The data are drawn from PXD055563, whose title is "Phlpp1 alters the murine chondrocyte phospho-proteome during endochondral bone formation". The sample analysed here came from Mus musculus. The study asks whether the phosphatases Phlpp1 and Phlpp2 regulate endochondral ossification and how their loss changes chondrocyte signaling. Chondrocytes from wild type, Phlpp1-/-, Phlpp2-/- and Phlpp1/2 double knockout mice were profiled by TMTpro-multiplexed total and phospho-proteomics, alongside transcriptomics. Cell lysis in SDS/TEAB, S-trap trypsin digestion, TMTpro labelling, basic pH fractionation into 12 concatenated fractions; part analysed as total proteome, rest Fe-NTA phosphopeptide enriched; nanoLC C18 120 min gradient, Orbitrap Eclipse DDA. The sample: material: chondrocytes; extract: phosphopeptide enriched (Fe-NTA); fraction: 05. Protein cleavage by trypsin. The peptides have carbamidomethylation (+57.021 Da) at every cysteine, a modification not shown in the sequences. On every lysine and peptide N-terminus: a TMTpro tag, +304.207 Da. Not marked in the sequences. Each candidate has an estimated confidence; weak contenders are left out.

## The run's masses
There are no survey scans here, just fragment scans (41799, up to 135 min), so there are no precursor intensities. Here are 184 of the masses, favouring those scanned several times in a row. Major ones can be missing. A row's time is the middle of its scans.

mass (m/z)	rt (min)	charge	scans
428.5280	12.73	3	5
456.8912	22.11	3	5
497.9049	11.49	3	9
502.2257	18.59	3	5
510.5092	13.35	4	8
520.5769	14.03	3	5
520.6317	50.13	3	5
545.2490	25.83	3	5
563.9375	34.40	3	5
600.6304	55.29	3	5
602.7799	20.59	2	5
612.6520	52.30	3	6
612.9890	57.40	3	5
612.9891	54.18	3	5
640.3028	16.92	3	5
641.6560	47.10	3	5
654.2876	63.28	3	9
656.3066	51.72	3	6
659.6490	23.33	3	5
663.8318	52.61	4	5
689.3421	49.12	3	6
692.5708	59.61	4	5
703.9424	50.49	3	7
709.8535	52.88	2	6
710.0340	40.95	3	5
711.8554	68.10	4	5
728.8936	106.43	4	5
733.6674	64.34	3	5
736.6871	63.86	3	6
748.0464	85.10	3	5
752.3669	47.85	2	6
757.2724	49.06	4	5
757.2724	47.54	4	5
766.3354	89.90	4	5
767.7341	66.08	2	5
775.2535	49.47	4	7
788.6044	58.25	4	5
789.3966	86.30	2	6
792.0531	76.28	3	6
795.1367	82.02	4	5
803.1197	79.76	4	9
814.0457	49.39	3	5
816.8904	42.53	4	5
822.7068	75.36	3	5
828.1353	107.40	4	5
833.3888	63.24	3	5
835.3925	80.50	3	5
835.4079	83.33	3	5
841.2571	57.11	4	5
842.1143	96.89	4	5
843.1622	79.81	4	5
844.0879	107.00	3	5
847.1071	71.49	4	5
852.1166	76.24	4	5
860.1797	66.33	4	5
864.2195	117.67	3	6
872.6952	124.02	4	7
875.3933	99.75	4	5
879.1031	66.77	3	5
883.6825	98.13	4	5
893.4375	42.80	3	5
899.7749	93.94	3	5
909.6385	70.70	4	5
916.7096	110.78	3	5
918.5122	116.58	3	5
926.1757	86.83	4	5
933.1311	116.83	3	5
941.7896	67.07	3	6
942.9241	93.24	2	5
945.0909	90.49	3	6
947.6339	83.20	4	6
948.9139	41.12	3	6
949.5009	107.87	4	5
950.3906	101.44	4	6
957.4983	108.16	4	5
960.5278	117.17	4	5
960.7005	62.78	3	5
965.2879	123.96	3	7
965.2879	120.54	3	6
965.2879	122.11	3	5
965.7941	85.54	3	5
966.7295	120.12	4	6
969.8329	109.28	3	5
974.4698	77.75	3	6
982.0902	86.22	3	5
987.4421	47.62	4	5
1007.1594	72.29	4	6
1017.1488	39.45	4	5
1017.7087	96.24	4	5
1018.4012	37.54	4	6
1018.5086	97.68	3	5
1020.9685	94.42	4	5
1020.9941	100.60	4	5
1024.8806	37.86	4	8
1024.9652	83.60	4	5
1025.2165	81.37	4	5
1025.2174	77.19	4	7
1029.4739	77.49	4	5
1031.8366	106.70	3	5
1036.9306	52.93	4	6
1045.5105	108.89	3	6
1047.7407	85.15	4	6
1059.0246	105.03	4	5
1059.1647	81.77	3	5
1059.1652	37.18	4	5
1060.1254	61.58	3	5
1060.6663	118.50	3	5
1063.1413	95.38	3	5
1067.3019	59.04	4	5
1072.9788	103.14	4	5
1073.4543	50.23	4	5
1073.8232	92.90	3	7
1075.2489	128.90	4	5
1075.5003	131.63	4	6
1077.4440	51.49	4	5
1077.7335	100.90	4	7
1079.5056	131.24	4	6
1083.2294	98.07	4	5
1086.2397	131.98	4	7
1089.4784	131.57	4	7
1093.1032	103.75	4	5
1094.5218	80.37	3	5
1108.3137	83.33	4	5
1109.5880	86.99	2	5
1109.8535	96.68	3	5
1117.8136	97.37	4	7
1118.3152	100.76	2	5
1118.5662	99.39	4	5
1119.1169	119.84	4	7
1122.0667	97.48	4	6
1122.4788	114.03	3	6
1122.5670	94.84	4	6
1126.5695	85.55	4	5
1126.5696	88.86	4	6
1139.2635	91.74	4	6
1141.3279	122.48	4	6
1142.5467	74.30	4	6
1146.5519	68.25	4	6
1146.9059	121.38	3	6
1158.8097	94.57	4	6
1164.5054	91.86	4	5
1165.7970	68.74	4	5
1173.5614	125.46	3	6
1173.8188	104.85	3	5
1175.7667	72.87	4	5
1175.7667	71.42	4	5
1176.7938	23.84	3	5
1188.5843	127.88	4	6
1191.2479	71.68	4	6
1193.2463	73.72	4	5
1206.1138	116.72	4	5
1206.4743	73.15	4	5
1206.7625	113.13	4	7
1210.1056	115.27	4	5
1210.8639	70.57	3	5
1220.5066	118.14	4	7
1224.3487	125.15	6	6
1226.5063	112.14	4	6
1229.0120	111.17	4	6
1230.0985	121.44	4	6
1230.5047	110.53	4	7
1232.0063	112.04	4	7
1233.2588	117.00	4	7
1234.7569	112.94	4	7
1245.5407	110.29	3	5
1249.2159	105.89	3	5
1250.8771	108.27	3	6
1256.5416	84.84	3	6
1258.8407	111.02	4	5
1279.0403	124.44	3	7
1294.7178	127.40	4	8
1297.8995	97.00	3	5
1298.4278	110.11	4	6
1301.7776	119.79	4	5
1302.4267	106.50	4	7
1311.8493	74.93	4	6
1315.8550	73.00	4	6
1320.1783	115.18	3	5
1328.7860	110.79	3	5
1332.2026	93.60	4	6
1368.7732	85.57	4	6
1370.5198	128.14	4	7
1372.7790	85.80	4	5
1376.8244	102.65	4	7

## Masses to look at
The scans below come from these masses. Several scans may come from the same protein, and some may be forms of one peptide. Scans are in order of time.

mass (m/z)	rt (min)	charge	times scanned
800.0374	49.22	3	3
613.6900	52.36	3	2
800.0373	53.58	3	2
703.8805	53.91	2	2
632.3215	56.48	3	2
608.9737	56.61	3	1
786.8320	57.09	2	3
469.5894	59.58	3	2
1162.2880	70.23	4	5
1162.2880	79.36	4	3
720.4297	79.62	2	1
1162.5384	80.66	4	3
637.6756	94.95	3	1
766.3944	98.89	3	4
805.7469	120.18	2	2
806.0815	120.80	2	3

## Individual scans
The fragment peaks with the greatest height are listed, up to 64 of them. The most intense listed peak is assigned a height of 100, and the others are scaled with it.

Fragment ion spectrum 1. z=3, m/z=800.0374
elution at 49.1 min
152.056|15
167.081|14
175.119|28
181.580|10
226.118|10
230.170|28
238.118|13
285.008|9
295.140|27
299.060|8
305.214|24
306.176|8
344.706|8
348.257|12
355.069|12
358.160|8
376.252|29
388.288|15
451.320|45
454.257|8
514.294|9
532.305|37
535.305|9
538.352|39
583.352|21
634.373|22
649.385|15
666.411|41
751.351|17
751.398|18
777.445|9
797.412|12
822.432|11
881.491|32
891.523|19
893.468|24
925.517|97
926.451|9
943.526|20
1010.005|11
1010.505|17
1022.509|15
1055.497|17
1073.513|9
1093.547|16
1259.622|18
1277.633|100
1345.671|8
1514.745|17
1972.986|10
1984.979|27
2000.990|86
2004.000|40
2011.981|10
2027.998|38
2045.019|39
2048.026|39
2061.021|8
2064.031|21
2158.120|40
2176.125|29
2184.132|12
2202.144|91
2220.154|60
Peptide: GTS(ph)RPGTPS(ph)AEAASTSSTLR
Assignment confidence: possible, 45%
Runners-up: GTS(ph)RPGT(ph)PSAEAASTSSTLR (unlikely, 30%); GT(ph)SRPGTPS(ph)AEAASTSSTLR (unlikely, 5%); other (unlikely, 20%)
Positional isomers that this scan does not fully resolve.
Protein: General transcription factor IIF subunit 1 (Gtf2f1, Q3THK3)
Assignments under the best match:
y1	175.119
intact tag	305.214
b4-98^2	344.706
b3-98	532.305
y7	751.398
y8	822.432
y9	893.468
b7-98	943.526
y10	1022.509
y11	1093.547
y13-98	1259.622
y16-98	1514.745

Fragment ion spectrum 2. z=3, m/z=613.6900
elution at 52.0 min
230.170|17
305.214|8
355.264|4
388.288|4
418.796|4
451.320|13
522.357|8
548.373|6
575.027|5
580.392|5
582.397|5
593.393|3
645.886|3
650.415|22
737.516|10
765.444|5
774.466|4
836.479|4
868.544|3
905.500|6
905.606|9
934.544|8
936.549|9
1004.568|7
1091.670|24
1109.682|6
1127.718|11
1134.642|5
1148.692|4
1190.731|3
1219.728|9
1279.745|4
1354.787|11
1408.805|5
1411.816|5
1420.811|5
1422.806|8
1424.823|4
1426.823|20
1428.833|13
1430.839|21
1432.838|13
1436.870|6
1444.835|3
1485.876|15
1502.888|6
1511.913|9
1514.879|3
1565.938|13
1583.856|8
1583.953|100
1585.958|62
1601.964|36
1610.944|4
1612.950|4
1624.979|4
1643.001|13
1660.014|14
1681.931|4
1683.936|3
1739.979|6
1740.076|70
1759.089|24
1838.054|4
Peptide: KVS(ph)ADGAAK
Assignment confidence: confident, 99%
Runners-up: none in contention
Protein: Non-histone chromosomal protein HMG-14 (Hmgn1, P18608)
Assignments:
intact tag	305.214
b2^2	418.796
y1	451.320
y2	522.357
y3	593.393
b8-98^2	645.886
y4	650.415
b1	737.516
y5	765.444
y6	836.479
y7-98	905.500
b3-98	905.606
y8-98	1004.568
b5-98	1091.670
b6-98	1148.692
b7-98	1219.728

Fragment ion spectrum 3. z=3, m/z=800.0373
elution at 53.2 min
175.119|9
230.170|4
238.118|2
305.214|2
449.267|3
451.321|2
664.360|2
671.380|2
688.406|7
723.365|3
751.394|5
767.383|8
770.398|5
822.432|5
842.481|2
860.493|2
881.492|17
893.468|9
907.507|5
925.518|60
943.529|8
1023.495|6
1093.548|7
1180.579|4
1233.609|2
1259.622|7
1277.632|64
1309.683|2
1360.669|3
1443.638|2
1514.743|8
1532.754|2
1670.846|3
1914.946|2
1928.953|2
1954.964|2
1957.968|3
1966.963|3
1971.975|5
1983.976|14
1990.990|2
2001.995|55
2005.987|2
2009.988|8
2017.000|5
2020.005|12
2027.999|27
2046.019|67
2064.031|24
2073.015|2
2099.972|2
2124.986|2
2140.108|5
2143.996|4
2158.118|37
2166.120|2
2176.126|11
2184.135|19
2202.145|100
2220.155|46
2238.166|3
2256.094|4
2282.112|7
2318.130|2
Peptide: GTS(ph)RPGT(ph)PSAEAASTSSTLR
Assignment confidence: possible, 60%
Runners-up: GT(ph)SRPGT(ph)PSAEAASTSSTLR (unlikely, 35%)
Positional isomers that this scan does not fully resolve.
Protein: General transcription factor IIF subunit 1 (Gtf2f1, Q3THK3)
Assignments under the best match:
y1	175.119
intact tag	305.214
y6	664.360
b4-98	688.406
y7	751.394
prec-98^3	767.383
y8	822.432
b6-98	842.481
y9	893.468
b7-98	1023.495
y11	1093.548
y12	1180.579
y13-18	1259.622
y13	1277.632
y14-98	1360.669
y16-98	1514.743
y17-98	1670.846

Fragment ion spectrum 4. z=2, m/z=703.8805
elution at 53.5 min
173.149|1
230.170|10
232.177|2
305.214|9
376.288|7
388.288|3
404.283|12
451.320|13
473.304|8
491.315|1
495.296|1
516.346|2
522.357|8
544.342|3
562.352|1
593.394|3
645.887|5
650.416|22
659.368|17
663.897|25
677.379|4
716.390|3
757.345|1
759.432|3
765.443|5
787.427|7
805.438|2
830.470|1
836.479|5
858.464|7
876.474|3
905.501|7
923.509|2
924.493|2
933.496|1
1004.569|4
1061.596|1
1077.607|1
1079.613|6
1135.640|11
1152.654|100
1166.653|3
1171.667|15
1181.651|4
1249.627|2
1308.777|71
Against scan 2, this peptide measures about 432.30 Da lighter. The peaks in common include scan 2's y1, y2, y3, y4, y5 and y6.
Peptide: VS(ph)ADGAAK
Assignment confidence: confident, 99%
Runners-up: none in contention
Protein: Non-histone chromosomal protein HMG-14 (Hmgn1, P18608)
Assignments:
intact tag	305.214
a1	376.288
b1	404.283
y1	451.320
b2-98	473.304
y2	522.357
b3-98	544.342
y3	593.394
y4	650.416
b4-98	659.368
b5-98	716.390
b4	757.345
y5	765.443
b6-98	787.427
y6	836.479
b7-98	858.464
y7-98	905.501

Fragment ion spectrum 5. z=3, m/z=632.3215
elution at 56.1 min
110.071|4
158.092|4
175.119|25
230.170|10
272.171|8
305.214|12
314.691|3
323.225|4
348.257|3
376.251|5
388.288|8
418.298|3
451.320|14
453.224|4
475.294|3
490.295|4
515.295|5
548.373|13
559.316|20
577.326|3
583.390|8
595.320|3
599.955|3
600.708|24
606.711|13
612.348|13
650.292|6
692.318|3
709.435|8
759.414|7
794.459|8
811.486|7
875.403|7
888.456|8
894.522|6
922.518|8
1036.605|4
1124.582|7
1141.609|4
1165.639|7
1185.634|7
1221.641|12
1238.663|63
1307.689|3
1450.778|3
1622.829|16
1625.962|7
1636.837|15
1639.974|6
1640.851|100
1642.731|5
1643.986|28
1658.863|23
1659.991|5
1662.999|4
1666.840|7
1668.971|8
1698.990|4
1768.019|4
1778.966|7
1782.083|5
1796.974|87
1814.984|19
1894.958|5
Peptide: ANS(ph)PPREFPPATAR
Assignment confidence: confident, 99%
Runners-up: none in contention
Protein: Proteasome inhibitor PI31 subunit (Psmf1, Q8BHL8)
Assignments:
y1-17	158.092
y1	175.119
intact tag	305.214
a1	348.257
b1	376.251
b2	490.295
y5	515.295
b3-98	559.316
y6-17	595.320
y6	612.348
y7	759.414
y8	888.456
y10-17	1124.582
y10	1141.609
b8-98	1185.634
y11-17	1221.641
y11	1238.663
y12-98	1307.689
b11-98	1450.778
prec	1894.958

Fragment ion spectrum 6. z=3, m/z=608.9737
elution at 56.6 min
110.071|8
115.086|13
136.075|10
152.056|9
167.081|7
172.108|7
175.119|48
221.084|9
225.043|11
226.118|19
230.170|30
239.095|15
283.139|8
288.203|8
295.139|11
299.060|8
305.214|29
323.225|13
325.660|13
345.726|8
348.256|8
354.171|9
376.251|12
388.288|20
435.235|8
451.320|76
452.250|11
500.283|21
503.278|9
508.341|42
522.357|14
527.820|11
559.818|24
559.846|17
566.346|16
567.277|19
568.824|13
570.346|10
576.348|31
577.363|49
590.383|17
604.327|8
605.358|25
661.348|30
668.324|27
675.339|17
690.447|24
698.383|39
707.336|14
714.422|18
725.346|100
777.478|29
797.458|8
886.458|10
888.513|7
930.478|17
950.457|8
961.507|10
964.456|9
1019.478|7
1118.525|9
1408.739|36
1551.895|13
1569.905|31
Peptide: M(ox)DTGPQSLS(ph)GK
Assignment confidence: confident, 99%
Runners-up: none in contention
Protein: General transcription factor IIF subunit 1 (Gtf2f1, Q3THK3)
Assignments:
internal GPQ	283.139
intact tag	305.214
y4-98^2	345.726
y1	451.320
b1	452.250
b2-64	503.278
y2	508.341
b2	567.277
y3-98	577.363
b3-64	604.327
b4-64	661.348
b3	668.324
y3	675.339
y4-98	690.447
b4-18	707.336
b4	725.346
y5-98	777.478
b6-64	886.458
b6	950.457
b7-18	1019.478

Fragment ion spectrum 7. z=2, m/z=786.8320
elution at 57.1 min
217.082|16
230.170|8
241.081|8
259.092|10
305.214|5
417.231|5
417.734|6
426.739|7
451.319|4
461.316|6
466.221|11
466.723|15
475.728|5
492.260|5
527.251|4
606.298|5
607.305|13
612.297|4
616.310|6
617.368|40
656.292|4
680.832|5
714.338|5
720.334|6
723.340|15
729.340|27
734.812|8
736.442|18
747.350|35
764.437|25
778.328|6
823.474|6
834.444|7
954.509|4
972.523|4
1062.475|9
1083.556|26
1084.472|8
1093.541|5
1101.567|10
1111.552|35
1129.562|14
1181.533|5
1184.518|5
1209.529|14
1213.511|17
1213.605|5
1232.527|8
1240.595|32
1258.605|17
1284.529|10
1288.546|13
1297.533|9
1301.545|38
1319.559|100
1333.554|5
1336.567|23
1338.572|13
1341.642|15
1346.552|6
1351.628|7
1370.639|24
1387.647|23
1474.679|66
Peptide: RSSFSMEEES(ph)
Assignment confidence: unlikely, 35%
Runners-up: RSS(ph)FSMEEES (unlikely, 25%); RS(ph)SFSMEEES (unlikely, 25%); other (unlikely, 15%)
Positional isomers that this scan does not fully resolve.
Protein: Transcription factor E3 (Tfe3, Q64092)
Assignments under the best match:
y2-98	217.082
intact tag	305.214
b1	461.316
b6-17^2	492.260
b3-18	617.368
b4-18	764.437
prec-17^2	778.328
a7	1101.567
b7-18	1111.552
b7	1129.562
b8-18	1240.595
b8	1258.605
b9-17	1370.639
b9	1387.647

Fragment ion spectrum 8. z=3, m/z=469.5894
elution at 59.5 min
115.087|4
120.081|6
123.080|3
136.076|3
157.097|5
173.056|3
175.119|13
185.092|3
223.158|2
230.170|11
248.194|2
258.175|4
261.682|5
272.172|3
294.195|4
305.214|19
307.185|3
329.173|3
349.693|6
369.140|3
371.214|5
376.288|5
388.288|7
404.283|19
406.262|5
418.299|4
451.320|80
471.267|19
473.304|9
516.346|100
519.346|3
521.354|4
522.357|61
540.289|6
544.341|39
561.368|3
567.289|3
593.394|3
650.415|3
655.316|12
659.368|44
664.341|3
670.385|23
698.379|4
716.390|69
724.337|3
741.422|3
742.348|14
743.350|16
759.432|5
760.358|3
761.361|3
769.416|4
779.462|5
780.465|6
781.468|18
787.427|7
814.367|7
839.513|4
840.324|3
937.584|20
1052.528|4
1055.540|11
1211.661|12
Same neutral mass as scan 4, at another charge, but 6 min later. Recurring here: that scan's b1, y1, y2, y3 and y4.
Peptide: VS(ph)ADGAAK
Assignment confidence: confident, 99%
Runners-up: none in contention
Protein: Non-histone chromosomal protein HMG-14 (Hmgn1, P18608)
Assignments:
internal DG	173.056
y2^2	261.682
intact tag	305.214
a1	376.288
b1	404.283
y1	451.320
b2-98	473.304
y2	522.357
b3-98	544.341
y3	593.394
y4	650.415
b4-98	659.368
b5-98	716.390
b6-98	787.427
b5	814.367

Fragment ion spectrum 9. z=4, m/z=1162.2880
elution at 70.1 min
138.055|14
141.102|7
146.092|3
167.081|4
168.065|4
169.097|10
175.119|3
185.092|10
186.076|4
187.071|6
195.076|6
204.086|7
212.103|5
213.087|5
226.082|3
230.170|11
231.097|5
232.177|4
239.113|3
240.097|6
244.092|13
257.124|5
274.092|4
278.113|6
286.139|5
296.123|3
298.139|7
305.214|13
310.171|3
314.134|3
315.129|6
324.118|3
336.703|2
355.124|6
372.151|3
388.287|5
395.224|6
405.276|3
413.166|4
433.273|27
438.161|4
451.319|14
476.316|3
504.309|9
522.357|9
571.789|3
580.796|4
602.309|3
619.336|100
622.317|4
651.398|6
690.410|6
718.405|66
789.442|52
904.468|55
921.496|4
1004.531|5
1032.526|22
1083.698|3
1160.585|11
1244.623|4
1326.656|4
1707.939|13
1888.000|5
Peptide: QADVADQQTTELPAENGETENQS(ph)PAS(ph)EEEKEAK
Assignment confidence: possible, 40%
Runners-up: QADVADQQT(ph)TELPAENGETENQSPAS(ph)EEEKEAK (unlikely, 20%); QADVADQQT(ph)TELPAENGETENQS(ph)PASEEEKEAK (unlikely, 10%); QADVADQQTT(ph)ELPAENGETENQSPAS(ph)EEEKEAK (unlikely, 10%); other (unlikely, 20%)
Positional isomers that this scan does not fully resolve.
Protein: Non-histone chromosomal protein HMG-14 (Hmgn1, P18608), if the peptide is right
Assignments under the best match:
internal PA-28	141.102
internal PA	169.097
internal AD	187.071
internal TE-18	213.087
internal TE	231.097
internal DQ	244.092
internal QQ	257.124
internal ADV	286.139
internal PAE	298.139
intact tag	305.214
internal ADQ	315.129
internal DQQ	372.151
a1	405.276
b1	433.273
y1	451.319
a2	476.316
b2	504.309
y2	522.357
b3-17	602.309
b3	619.336
y3	651.398
a4	690.410
b4	718.405
b5	789.442
b6	904.468
a7	1004.531
b7	1032.526
y4	1083.698
b8	1160.585
y10-98	1707.939

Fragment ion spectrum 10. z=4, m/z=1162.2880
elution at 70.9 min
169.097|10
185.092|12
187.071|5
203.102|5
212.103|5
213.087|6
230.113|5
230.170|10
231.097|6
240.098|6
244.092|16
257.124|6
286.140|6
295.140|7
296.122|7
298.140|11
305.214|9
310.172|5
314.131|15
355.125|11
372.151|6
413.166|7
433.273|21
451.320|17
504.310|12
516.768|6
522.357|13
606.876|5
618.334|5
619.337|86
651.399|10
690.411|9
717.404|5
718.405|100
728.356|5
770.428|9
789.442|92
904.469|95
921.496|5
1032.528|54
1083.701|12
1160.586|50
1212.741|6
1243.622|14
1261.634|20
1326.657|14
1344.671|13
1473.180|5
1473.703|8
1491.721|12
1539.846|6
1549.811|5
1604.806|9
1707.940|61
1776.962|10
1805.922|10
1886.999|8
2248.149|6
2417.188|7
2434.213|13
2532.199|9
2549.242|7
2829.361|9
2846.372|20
Peptide: QADVADQQTTELPAENGETENQS(ph)PAS(ph)EEEKEAK
Assignment confidence: probable, 90%
Runners-up: QADVADQQTTELPAENGET(ph)ENQSPAS(ph)EEEKEAK (unlikely, 5%)
Positional isomers that this scan does not fully resolve.
Protein: Non-histone chromosomal protein HMG-14 (Hmgn1, P18608)
Assignments under the best match:
internal PA	169.097
internal TT-18	185.092
internal AD	187.071
internal TT	203.102
internal QT-18	212.103
internal TE-18	213.087
internal QT	230.113
internal TE	231.097
internal DQ	244.092
internal QQ	257.124
internal ADV	286.140
internal PAE	298.140
intact tag	305.214
internal DQQ	372.151
b1	433.273
y1	451.320
b2	504.310
y2	522.357
y5^2	606.876
b3	619.337
y3	651.399
a4	690.411
b4	718.405
y8-98^2	770.428
b5	789.442
b6	904.469
b7	1032.528
y4	1083.701
b8	1160.586
y5	1212.741
b9-18	1243.622
b9	1261.634
b10-18	1344.671
b11-18	1473.703
b11	1491.721
y8-98	1539.846
b12	1604.806
y10-98	1707.940
y10	1805.922

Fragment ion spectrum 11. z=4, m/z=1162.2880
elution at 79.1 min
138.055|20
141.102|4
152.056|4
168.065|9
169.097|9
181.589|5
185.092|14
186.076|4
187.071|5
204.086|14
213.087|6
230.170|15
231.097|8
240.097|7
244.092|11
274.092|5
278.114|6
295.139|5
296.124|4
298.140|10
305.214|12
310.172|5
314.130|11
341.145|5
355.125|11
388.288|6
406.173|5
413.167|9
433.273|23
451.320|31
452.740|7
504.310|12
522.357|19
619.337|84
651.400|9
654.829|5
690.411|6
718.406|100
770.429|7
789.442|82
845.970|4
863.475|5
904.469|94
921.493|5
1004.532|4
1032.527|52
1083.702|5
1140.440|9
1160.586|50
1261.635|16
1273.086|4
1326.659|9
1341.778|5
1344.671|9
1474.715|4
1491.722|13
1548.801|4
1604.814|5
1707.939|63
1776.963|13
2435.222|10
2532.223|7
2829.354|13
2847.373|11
The same precursor as scan 10, but 8 min later. Shared peaks include scan 10's b8, b9, b11, b12, y1, y2, y3 and y4.
Peptide: QADVADQQTTELPAENGETENQS(ph)PAS(ph)EEEKEAK
Assignment confidence: probable, 90%
Runners-up: QADVADQQTTELPAENGET(ph)ENQSPAS(ph)EEEKEAK (unlikely, 10%)
Positional isomers that this scan does not fully resolve.
Protein: Non-histone chromosomal protein HMG-14 (Hmgn1, P18608)
Assignments under the best match:
internal PA-28	141.102
internal PA	169.097
internal AD	187.071
internal TE-18	213.087
internal TE	231.097
internal DQ	244.092
internal PAE	298.140
intact tag	305.214
b1	433.273
y1	451.320
b2	504.310
y2	522.357
b3	619.337
y3	651.400
a4	690.411
b4	718.406
y8-98^2	770.429
b5	789.442
b6	904.469
a7	1004.532
b7	1032.527
y4	1083.702
b8	1160.586
b9	1261.635
y6	1341.778
b10-18	1344.671
b11	1491.722
b12	1604.814
y10-98	1707.939

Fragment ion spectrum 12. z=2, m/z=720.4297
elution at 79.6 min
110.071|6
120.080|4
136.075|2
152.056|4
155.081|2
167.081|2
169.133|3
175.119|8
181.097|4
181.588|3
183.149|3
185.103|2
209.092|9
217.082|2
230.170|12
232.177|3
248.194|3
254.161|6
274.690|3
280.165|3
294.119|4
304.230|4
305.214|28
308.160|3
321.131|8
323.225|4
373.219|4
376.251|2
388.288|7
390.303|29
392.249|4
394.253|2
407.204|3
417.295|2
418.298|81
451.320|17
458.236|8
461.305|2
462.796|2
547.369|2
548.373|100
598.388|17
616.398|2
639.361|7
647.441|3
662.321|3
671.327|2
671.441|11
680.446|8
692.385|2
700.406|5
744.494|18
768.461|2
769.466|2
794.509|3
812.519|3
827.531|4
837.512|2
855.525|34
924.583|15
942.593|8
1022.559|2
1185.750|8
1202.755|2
Peptide: IPT(ph)PVPK
Assignment confidence: confident, 99%
Runners-up: none in contention
Protein: Sine oculis-binding protein homolog (Sobp, Q0P5V2)
Assignments:
intact tag	305.214
a1	390.303
b1	418.298
y1	451.320
y6-98^2	462.796
y2	548.373
b3-98	598.388
y3	647.441
prec-98^2	671.441
y4	744.494
b5-98	794.509
y5-98	827.531
y6-98	924.583
y6	1022.559

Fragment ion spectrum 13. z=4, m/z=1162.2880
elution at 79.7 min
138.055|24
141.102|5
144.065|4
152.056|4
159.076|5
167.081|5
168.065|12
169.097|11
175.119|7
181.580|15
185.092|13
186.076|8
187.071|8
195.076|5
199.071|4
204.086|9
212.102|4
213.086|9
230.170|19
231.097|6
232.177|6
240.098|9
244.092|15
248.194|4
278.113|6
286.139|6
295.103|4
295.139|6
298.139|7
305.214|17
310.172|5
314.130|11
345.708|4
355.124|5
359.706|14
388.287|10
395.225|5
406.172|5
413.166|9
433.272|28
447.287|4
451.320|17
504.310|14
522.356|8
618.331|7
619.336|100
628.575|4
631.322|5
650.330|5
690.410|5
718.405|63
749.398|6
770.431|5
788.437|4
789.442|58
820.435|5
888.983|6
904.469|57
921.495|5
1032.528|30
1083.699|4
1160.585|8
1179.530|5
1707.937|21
The same precursor as scan 10, but 9 min later. The peaks in common include that scan's b4, b5, b6, b7, b8, y1, y2 and y4.
Peptide: QADVADQQTTELPAENGETENQS(ph)PAS(ph)EEEKEAK
Assignment confidence: likely, 65%
Runners-up: QADVADQQTT(ph)ELPAENGETENQSPAS(ph)EEEKEAK (unlikely, 10%); QADVADQQTTELPAENGET(ph)ENQSPAS(ph)EEEKEAK (unlikely, 5%); other (unlikely, 20%)
Positional isomers that this scan does not fully resolve.
Protein: Non-histone chromosomal protein HMG-14 (Hmgn1, P18608)
Assignments under the best match:
internal PA-28	141.102
internal AD-28	159.076
internal PA	169.097
internal AD	187.071
internal TE-18	213.086
internal TE	231.097
internal DQ	244.092
internal ADV	286.139
internal PAE	298.139
intact tag	305.214
b1	433.272
y1	451.320
b2	504.310
y2	522.356
b3	619.336
a4	690.410
b4	718.405
y8-98^2	770.431
b5	789.442
internal EEEK	820.435
b6	904.469
b7	1032.528
y4	1083.699
b8	1160.585
y10-98	1707.937

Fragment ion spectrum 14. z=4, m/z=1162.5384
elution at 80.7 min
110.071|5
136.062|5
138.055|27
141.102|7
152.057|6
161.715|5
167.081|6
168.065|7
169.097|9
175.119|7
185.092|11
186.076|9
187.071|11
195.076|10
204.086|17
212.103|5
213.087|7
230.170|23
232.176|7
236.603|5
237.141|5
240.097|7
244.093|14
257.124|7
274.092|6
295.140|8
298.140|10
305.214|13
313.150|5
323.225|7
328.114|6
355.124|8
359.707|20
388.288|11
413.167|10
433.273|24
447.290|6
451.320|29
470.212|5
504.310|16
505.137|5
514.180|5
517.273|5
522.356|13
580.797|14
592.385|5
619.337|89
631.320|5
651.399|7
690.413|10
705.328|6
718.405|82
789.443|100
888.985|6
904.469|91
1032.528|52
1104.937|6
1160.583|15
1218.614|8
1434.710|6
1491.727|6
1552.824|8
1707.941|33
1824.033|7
Relative to scan 10, this peptide measures about 1.00 Da heavier. The peaks in common include that scan's b5, b6, b7, b8, b11, y1, y2 and y3.
Peptide: QADVADQQTTELPAEN(deam)GET(ph)ENQS(ph)PASEEEKEAK
Assignment confidence: possible, 60%
Runners-up: QADVADQQTTELPAENGETENQS(ph)PAS(ph)EEEKEAK picked at isotope +1 (unlikely, 15%); QADVADQQTTELPAENGET(ph)EN(deam)QS(ph)PASEEEKEAK (unlikely, 10%); other (unlikely, 15%)
Protein: Non-histone chromosomal protein HMG-14 (Hmgn1, P18608)
Assignments under the best match:
internal PA-28	141.102
internal PA	169.097
internal AD	187.071
internal DQ	244.093
internal QQ	257.124
internal PAE	298.140
intact tag	305.214
internal PAEN(deam)	413.167
b1	433.273
y1	451.320
b2	504.310
y2	522.356
b3	619.337
y3	651.399
a4	690.413
b4	718.405
b5	789.443
b6	904.469
b7	1032.528
b8	1160.583
b11	1491.727
y10-18	1707.941

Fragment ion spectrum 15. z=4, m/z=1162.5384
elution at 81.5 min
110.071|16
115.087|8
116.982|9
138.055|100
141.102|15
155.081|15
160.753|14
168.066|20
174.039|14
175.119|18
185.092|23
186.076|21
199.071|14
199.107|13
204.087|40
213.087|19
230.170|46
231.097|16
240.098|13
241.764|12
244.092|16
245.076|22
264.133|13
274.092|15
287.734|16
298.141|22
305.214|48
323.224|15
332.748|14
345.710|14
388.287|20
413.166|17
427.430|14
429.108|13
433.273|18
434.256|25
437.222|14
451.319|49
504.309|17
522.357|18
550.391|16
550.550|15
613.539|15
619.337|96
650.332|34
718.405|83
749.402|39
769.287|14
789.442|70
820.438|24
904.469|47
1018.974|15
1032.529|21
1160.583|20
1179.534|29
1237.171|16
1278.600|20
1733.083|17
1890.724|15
Against scan 10, this peptide measures about 1.00 Da heavier. The peaks in common include scan 10's b3, b4, b5, b6, b7, b8, y1 and y2.
Peptide: QADVADQQT(ph)T(ph)ELPAEN(deam)GETENQSPASEEEKEAK
Assignment confidence: possible, 60%
Runners-up: QADVADQQT(ph)T(ph)ELPAENGETEN(deam)QSPASEEEKEAK (unlikely, 10%); other (unlikely, 30%)
Protein: Non-histone chromosomal protein HMG-14 (Hmgn1, P18608), if the peptide is right
Assignments under the best match:
internal PAE	298.141
intact tag	305.214
internal PAEN(deam)	413.166
b1	433.273
y1	451.319
b2	504.309
y2	522.357
b3	619.337
b4	718.405
b5	789.442
internal EEEK	820.438
b6	904.469
b7	1032.529
b8	1160.583

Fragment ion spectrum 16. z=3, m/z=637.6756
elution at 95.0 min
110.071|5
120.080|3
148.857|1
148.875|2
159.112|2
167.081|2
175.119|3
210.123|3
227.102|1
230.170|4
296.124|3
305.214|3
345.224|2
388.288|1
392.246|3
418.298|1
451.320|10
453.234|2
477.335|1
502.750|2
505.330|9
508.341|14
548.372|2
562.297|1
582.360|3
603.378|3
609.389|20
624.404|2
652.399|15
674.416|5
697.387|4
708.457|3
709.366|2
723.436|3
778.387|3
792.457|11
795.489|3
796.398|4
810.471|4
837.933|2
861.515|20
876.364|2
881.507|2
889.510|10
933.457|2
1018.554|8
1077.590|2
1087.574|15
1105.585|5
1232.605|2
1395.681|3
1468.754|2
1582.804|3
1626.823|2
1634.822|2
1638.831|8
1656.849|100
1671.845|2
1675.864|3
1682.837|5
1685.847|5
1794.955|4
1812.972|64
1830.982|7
Peptide: SIFAS(ph)PESVTGK
Assignment confidence: confident, 98%
Runners-up: none in contention
Protein: Survival of motor neuron-related-splicing factor 30 (Smndc1, Q8BGT7)
Assignments:
F immonium	120.080
intact tag	305.214
b1	392.246
y1	451.320
a2	477.335
b2	505.330
y2	508.341
y3	609.389
a3	624.404
b3	652.399
y4	708.457
b4	723.436
b5-98	792.457
y5	795.489
b6-98	889.510
b7-98	1018.554
b8-98	1105.585

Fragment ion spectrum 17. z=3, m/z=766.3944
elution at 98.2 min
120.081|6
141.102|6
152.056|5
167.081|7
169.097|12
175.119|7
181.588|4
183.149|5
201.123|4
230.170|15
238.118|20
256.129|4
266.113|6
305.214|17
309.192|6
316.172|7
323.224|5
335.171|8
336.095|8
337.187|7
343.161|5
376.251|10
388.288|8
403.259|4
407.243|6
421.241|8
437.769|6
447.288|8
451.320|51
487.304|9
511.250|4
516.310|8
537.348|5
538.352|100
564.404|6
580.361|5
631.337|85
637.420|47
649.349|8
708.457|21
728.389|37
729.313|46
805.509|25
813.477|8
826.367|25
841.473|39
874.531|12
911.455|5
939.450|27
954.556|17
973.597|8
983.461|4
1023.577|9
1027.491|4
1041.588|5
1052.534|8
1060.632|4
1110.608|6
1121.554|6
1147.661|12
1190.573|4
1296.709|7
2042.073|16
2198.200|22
Peptide: AAS(ph)DPLLSSVS(ph)PAVSK
Assignment confidence: confident, 99%
Runners-up: none in contention
Protein: Transcription factor E3 (Tfe3, Q64092)
Assignments:
internal PA-28	141.102
internal PA	169.097
internal LS	201.123
intact tag	305.214
internal S(ph)PA	336.095
b1	376.251
y5^2	403.259
y6-98^2	437.769
b2	447.288
y1	451.320
y7-98^2	487.304
b3-98	516.310
y2	538.352
b4-98	631.337
y3	637.420
y4	708.457
b5-98	728.389
b4	729.313
y5	805.509
b5	826.367
b6-98	841.473
y6-98	874.531
a6	911.455
b6	939.450
b7-98	954.556
y7-98	973.597
b8-98	1041.588
b7	1052.534
y8-98	1060.632
b8-18	1121.554
y9-98	1147.661

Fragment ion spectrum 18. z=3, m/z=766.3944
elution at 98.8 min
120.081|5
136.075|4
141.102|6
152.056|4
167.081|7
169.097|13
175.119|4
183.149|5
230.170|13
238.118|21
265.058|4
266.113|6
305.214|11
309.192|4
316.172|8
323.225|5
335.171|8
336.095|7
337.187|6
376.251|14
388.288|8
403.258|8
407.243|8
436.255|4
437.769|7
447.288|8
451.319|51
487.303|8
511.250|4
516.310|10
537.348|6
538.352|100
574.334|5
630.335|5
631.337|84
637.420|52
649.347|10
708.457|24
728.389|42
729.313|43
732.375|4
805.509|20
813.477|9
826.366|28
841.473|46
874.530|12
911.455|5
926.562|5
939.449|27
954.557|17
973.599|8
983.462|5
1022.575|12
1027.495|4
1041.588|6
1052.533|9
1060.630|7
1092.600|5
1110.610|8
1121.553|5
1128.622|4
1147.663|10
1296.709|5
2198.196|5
Same precursor as scan 17. Recurring here: that scan's b6, b7, y1, y2, y3, y4, y5 and y5^2.
Peptide: AAS(ph)DPLLSSVS(ph)PAVSK
Assignment confidence: confident, 99%
Runners-up: none in contention
Protein: Transcription factor E3 (Tfe3, Q64092)
Assignments:
internal PA-28	141.102
internal PA	169.097
internal S(ph)P	265.058
intact tag	305.214
internal S(ph)PA	336.095
b1	376.251
y5^2	403.258
y6-98^2	437.769
b2	447.288
y1	451.319
y7-98^2	487.303
b3-98	516.310
y2	538.352
y9-98^2	574.334
b4-98	631.337
y3	637.420
y4	708.457
b5-98	728.389
b4	729.313
y5	805.509
b5	826.366
b6-98	841.473
y6-98	874.530
a6	911.455
b6	939.449
b7-98	954.557
y7-98	973.599
b8-98	1041.588
b7	1052.533
y8-98	1060.630
b8-18	1121.553
b9-98	1128.622
y9-98	1147.663

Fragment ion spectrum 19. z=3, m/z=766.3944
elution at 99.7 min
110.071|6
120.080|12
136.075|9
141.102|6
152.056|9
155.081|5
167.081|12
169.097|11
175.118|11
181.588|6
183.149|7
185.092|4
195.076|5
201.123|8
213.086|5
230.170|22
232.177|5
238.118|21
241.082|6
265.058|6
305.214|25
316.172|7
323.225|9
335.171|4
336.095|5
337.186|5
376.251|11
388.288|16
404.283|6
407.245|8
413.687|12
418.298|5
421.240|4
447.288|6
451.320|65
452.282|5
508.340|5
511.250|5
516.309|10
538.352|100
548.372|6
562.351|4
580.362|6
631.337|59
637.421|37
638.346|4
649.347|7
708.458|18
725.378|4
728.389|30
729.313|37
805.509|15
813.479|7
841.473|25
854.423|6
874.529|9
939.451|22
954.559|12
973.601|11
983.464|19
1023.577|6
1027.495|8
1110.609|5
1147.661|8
The same precursor as scan 17. The peaks in common include that scan's b2, b4, b6, y1, y2, y3, y4 and y5.
Peptide: AAS(ph)DPLLSSVS(ph)PAVSK
Assignment confidence: probable, 95%
Runners-up: none in contention
Protein: Transcription factor E3 (Tfe3, Q64092)
Assignments:
internal PA-28	141.102
internal PA	169.097
internal DP-28	185.092
internal LS	201.123
internal DP	213.086
internal S(ph)P	265.058
intact tag	305.214
internal S(ph)PA	336.095
b1	376.251
b2	447.288
y1	451.320
b3-98	516.309
y2	538.352
b4-98	631.337
y3	637.421
y4	708.458
b5-98	728.389
b4	729.313
y5	805.509
b6-98	841.473
y6-98	874.529
b6	939.451
b7-98	954.559
y7-98	973.601
y9-98	1147.661

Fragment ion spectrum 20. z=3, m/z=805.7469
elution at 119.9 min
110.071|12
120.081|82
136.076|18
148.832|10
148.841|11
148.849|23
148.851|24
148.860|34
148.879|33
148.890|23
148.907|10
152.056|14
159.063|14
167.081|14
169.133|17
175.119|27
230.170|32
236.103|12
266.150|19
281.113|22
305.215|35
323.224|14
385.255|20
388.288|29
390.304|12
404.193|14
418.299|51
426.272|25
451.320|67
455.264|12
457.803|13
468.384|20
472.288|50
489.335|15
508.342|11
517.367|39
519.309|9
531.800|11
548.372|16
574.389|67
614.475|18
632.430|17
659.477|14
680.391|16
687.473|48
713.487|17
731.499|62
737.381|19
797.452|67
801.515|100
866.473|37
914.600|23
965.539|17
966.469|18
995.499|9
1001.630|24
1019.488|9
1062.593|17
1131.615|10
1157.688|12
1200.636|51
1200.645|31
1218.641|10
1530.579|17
Peptide: LVGLNLSSS(ph)PVS(ph)PVESPLR
Assignment confidence: likely, 80%
Runners-up: LVGLNLSS(ph)SPVS(ph)PVESPLR (unlikely, 15%)
Positional isomers that this scan does not fully resolve.
Protein: Spindle and centriole-associated protein 1 (Spice1, Q8C804)
Assignments under the best match:
y1	175.119
intact tag	305.215
y3	385.255
a1	390.304
b1	418.299
y4-17	455.264
y4	472.288
b2	517.367
y10-98^2	531.800
b3	574.389
a4	659.477
b4	687.473
y7	797.452
b5	801.515
y8-98	866.473
b6	914.600
y9-98	965.539
b7	1001.630
y10-98	1062.593
b9-98	1157.688
Likely co-fragmented peptide: IITVPPFLAYGEEGDGK, 3+, precursor 805.45. Ions: y1 451.320, y2 508.342, b3 632.430, y4 680.391, b4 731.499, y7 995.499

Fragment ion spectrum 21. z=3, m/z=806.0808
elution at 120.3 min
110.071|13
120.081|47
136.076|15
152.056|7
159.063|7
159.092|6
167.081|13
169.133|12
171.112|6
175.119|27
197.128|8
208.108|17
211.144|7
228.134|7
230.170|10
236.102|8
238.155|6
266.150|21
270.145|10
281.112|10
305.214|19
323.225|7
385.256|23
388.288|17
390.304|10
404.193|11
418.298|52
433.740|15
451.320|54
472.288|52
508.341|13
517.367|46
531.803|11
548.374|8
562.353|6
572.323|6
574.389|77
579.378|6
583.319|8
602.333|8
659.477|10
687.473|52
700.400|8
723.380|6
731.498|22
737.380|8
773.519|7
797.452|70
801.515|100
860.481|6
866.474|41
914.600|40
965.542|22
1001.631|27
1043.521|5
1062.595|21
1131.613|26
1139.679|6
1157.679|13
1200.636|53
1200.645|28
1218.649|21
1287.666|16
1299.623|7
Peptide: LVGLNLSSS(ph)PVS(ph)PVESPLR picked at isotope +1
Assignment confidence: likely, 80%
Runners-up: LVGLNLSS(ph)SPVS(ph)PVESPLR picked at isotope +1 (unlikely, 20%)
Positional isomers that this scan does not fully resolve.
Protein: Spindle and centriole-associated protein 1 (Spice1, Q8C804)
Assignments under the best match:
internal PV-28	169.133
internal GL	171.112
y1	175.119
internal PV	197.128
internal PL	211.144
y4-17^2	228.134
intact tag	305.214
y3	385.256
a1	390.304
b1	418.298
y8-98^2	433.740
y4	472.288
b2	517.367
y10-98^2	531.803
b3	574.389
y5-18	583.319
a4	659.477
b4	687.473
y6	700.400
a5	773.519
y7	797.452
b5	801.515
y8-98	866.474
b6	914.600
y9-98	965.542
b7	1001.631
y10-98	1062.595
b9-98	1157.679

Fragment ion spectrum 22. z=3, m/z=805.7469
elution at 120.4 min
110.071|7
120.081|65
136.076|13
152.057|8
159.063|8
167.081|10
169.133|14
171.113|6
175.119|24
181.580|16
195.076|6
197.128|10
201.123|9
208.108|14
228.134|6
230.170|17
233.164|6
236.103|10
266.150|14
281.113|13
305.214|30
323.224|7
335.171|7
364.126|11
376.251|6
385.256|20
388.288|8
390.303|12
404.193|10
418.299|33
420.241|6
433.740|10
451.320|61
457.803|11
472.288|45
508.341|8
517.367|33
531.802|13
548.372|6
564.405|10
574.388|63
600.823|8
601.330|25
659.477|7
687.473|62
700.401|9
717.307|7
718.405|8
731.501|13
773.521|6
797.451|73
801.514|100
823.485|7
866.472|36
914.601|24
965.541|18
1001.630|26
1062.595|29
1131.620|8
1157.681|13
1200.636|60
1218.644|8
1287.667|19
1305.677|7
Peptide: LVGLNLSSS(ph)PVS(ph)PVESPLR
Assignment confidence: likely, 75%
Runners-up: LVGLNLSS(ph)SPVS(ph)PVESPLR (unlikely, 20%)
Positional isomers that this scan does not fully resolve.
Protein: Spindle and centriole-associated protein 1 (Spice1, Q8C804)
Assignments under the best match:
internal PV-28	169.133
internal GL	171.113
y1	175.119
internal PV	197.128
internal LS	201.123
y4-17^2	228.134
intact tag	305.214
internal S(ph)PV	364.126
y3	385.256
a1	390.303
b1	418.299
y8-98^2	433.740
y4	472.288
b2	517.367
y10-98^2	531.802
b3	574.388
y5	601.330
a4	659.477
b4	687.473
y6	700.401
a5	773.521
y7	797.451
b5	801.514
y8-98	866.472
b6	914.601
y9-98	965.541
b7	1001.630
y10-98	1062.595
b9-98	1157.681

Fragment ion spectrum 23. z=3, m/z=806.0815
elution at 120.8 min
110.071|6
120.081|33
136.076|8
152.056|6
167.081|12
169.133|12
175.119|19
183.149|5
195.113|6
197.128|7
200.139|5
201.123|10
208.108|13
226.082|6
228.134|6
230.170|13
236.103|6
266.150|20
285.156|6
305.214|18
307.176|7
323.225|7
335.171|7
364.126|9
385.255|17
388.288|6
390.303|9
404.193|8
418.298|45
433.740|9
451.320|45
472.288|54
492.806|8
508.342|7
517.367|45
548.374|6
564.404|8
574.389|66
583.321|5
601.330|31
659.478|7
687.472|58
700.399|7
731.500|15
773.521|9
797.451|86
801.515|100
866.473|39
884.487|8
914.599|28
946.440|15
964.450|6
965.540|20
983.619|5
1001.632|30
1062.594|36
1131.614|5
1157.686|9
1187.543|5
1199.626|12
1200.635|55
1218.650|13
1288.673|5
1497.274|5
Peptide: LVGLNLSSS(ph)PVS(ph)PVESPLR picked at isotope +1
Assignment confidence: probable, 85%
Runners-up: LVGLNLSS(ph)SPVS(ph)PVESPLR picked at isotope +1 (unlikely, 10%)
Positional isomers that this scan does not fully resolve.
Protein: Spindle and centriole-associated protein 1 (Spice1, Q8C804)
Assignments under the best match:
internal PV-28	169.133
y1	175.119
internal PV	197.128
internal LS	201.123
y4-17^2	228.134
internal GLN	285.156
intact tag	305.214
internal S(ph)PV	364.126
y3	385.255
a1	390.303
b1	418.298
y8-98^2	433.740
y4	472.288
b2	517.367
b3	574.389
y5-18	583.321
y5	601.330
a4	659.478
b4	687.472
y6	700.399
a5	773.521
y7	797.451
b5	801.515
y8-98	866.473
b6	914.599
y8-18	946.440
y8	964.450
y9-98	965.540
b7-18	983.619
b7	1001.632
y10-98	1062.594
b9-98	1157.686

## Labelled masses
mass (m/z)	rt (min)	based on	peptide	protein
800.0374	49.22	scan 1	GTS(ph)RPGTPS(ph)AEAASTSSTLR (site uncertain)	Gtf2f1
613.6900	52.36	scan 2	KVS(ph)ADGAAK	Hmgn1
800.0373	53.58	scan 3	GTS(ph)RPGT(ph)PSAEAASTSSTLR (site uncertain)	Gtf2f1
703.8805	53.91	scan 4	VS(ph)ADGAAK	Hmgn1
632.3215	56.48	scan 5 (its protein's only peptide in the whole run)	ANS(ph)PPREFPPATAR	Psmf1 (rests on one peptide)
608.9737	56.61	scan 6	M(ox)DTGPQSLS(ph)GK	Gtf2f1
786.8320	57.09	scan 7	RSSFSMEEES(ph) (site uncertain)	Tfe3
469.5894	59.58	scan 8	VS(ph)ADGAAK	Hmgn1
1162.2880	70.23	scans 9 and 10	QADVADQQTTELPAENGETENQS(ph)PAS(ph)EEEKEAK (site uncertain)	Hmgn1
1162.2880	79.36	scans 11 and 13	QADVADQQTTELPAENGETENQS(ph)PAS(ph)EEEKEAK (site uncertain)	Hmgn1
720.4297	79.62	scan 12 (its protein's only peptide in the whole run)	IPT(ph)PVPK	Sobp (rests on one peptide)
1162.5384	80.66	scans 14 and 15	QADVADQQT(ph)T(ph)ELPAEN(deam)GETENQSPASEEEKEAK (uncertain)	Hmgn1, if the peptide is right
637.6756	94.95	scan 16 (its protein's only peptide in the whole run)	SIFAS(ph)PESVTGK	Smndc1 (rests on one peptide)
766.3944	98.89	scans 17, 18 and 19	AAS(ph)DPLLSSVS(ph)PAVSK	Tfe3
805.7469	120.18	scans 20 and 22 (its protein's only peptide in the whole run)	LVGLNLSSS(ph)PVS(ph)PVESPLR (site uncertain)	Spice1 (rests on one peptide)
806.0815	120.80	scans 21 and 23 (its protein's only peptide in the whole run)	LVGLNLSSS(ph)PVS(ph)PVESPLR picked at isotope +1 (site uncertain)	Spice1 (rests on one peptide)

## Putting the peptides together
- Scans 1, 3 and 6: 2 peptides of General transcription factor IIF subunit 1 (Gtf2f1, Q3THK3). These scans cover residues 383-402 and 425-435 of its 508 residues.
- Scans 2, 4, 8, 10, 11, 13 and 14: 3 peptides of Non-histone chromosomal protein HMG-14 (Hmgn1, P18608). These scans cover residues 5-13 and 62-94 of its 96 residues. Scans 9 and 15 may belong here too.
- Scans 7, 17, 18 and 19: 2 peptides of Transcription factor E3 (Tfe3, Q64092). These scans cover residues 543-558 and 563-572 of its 572 residues.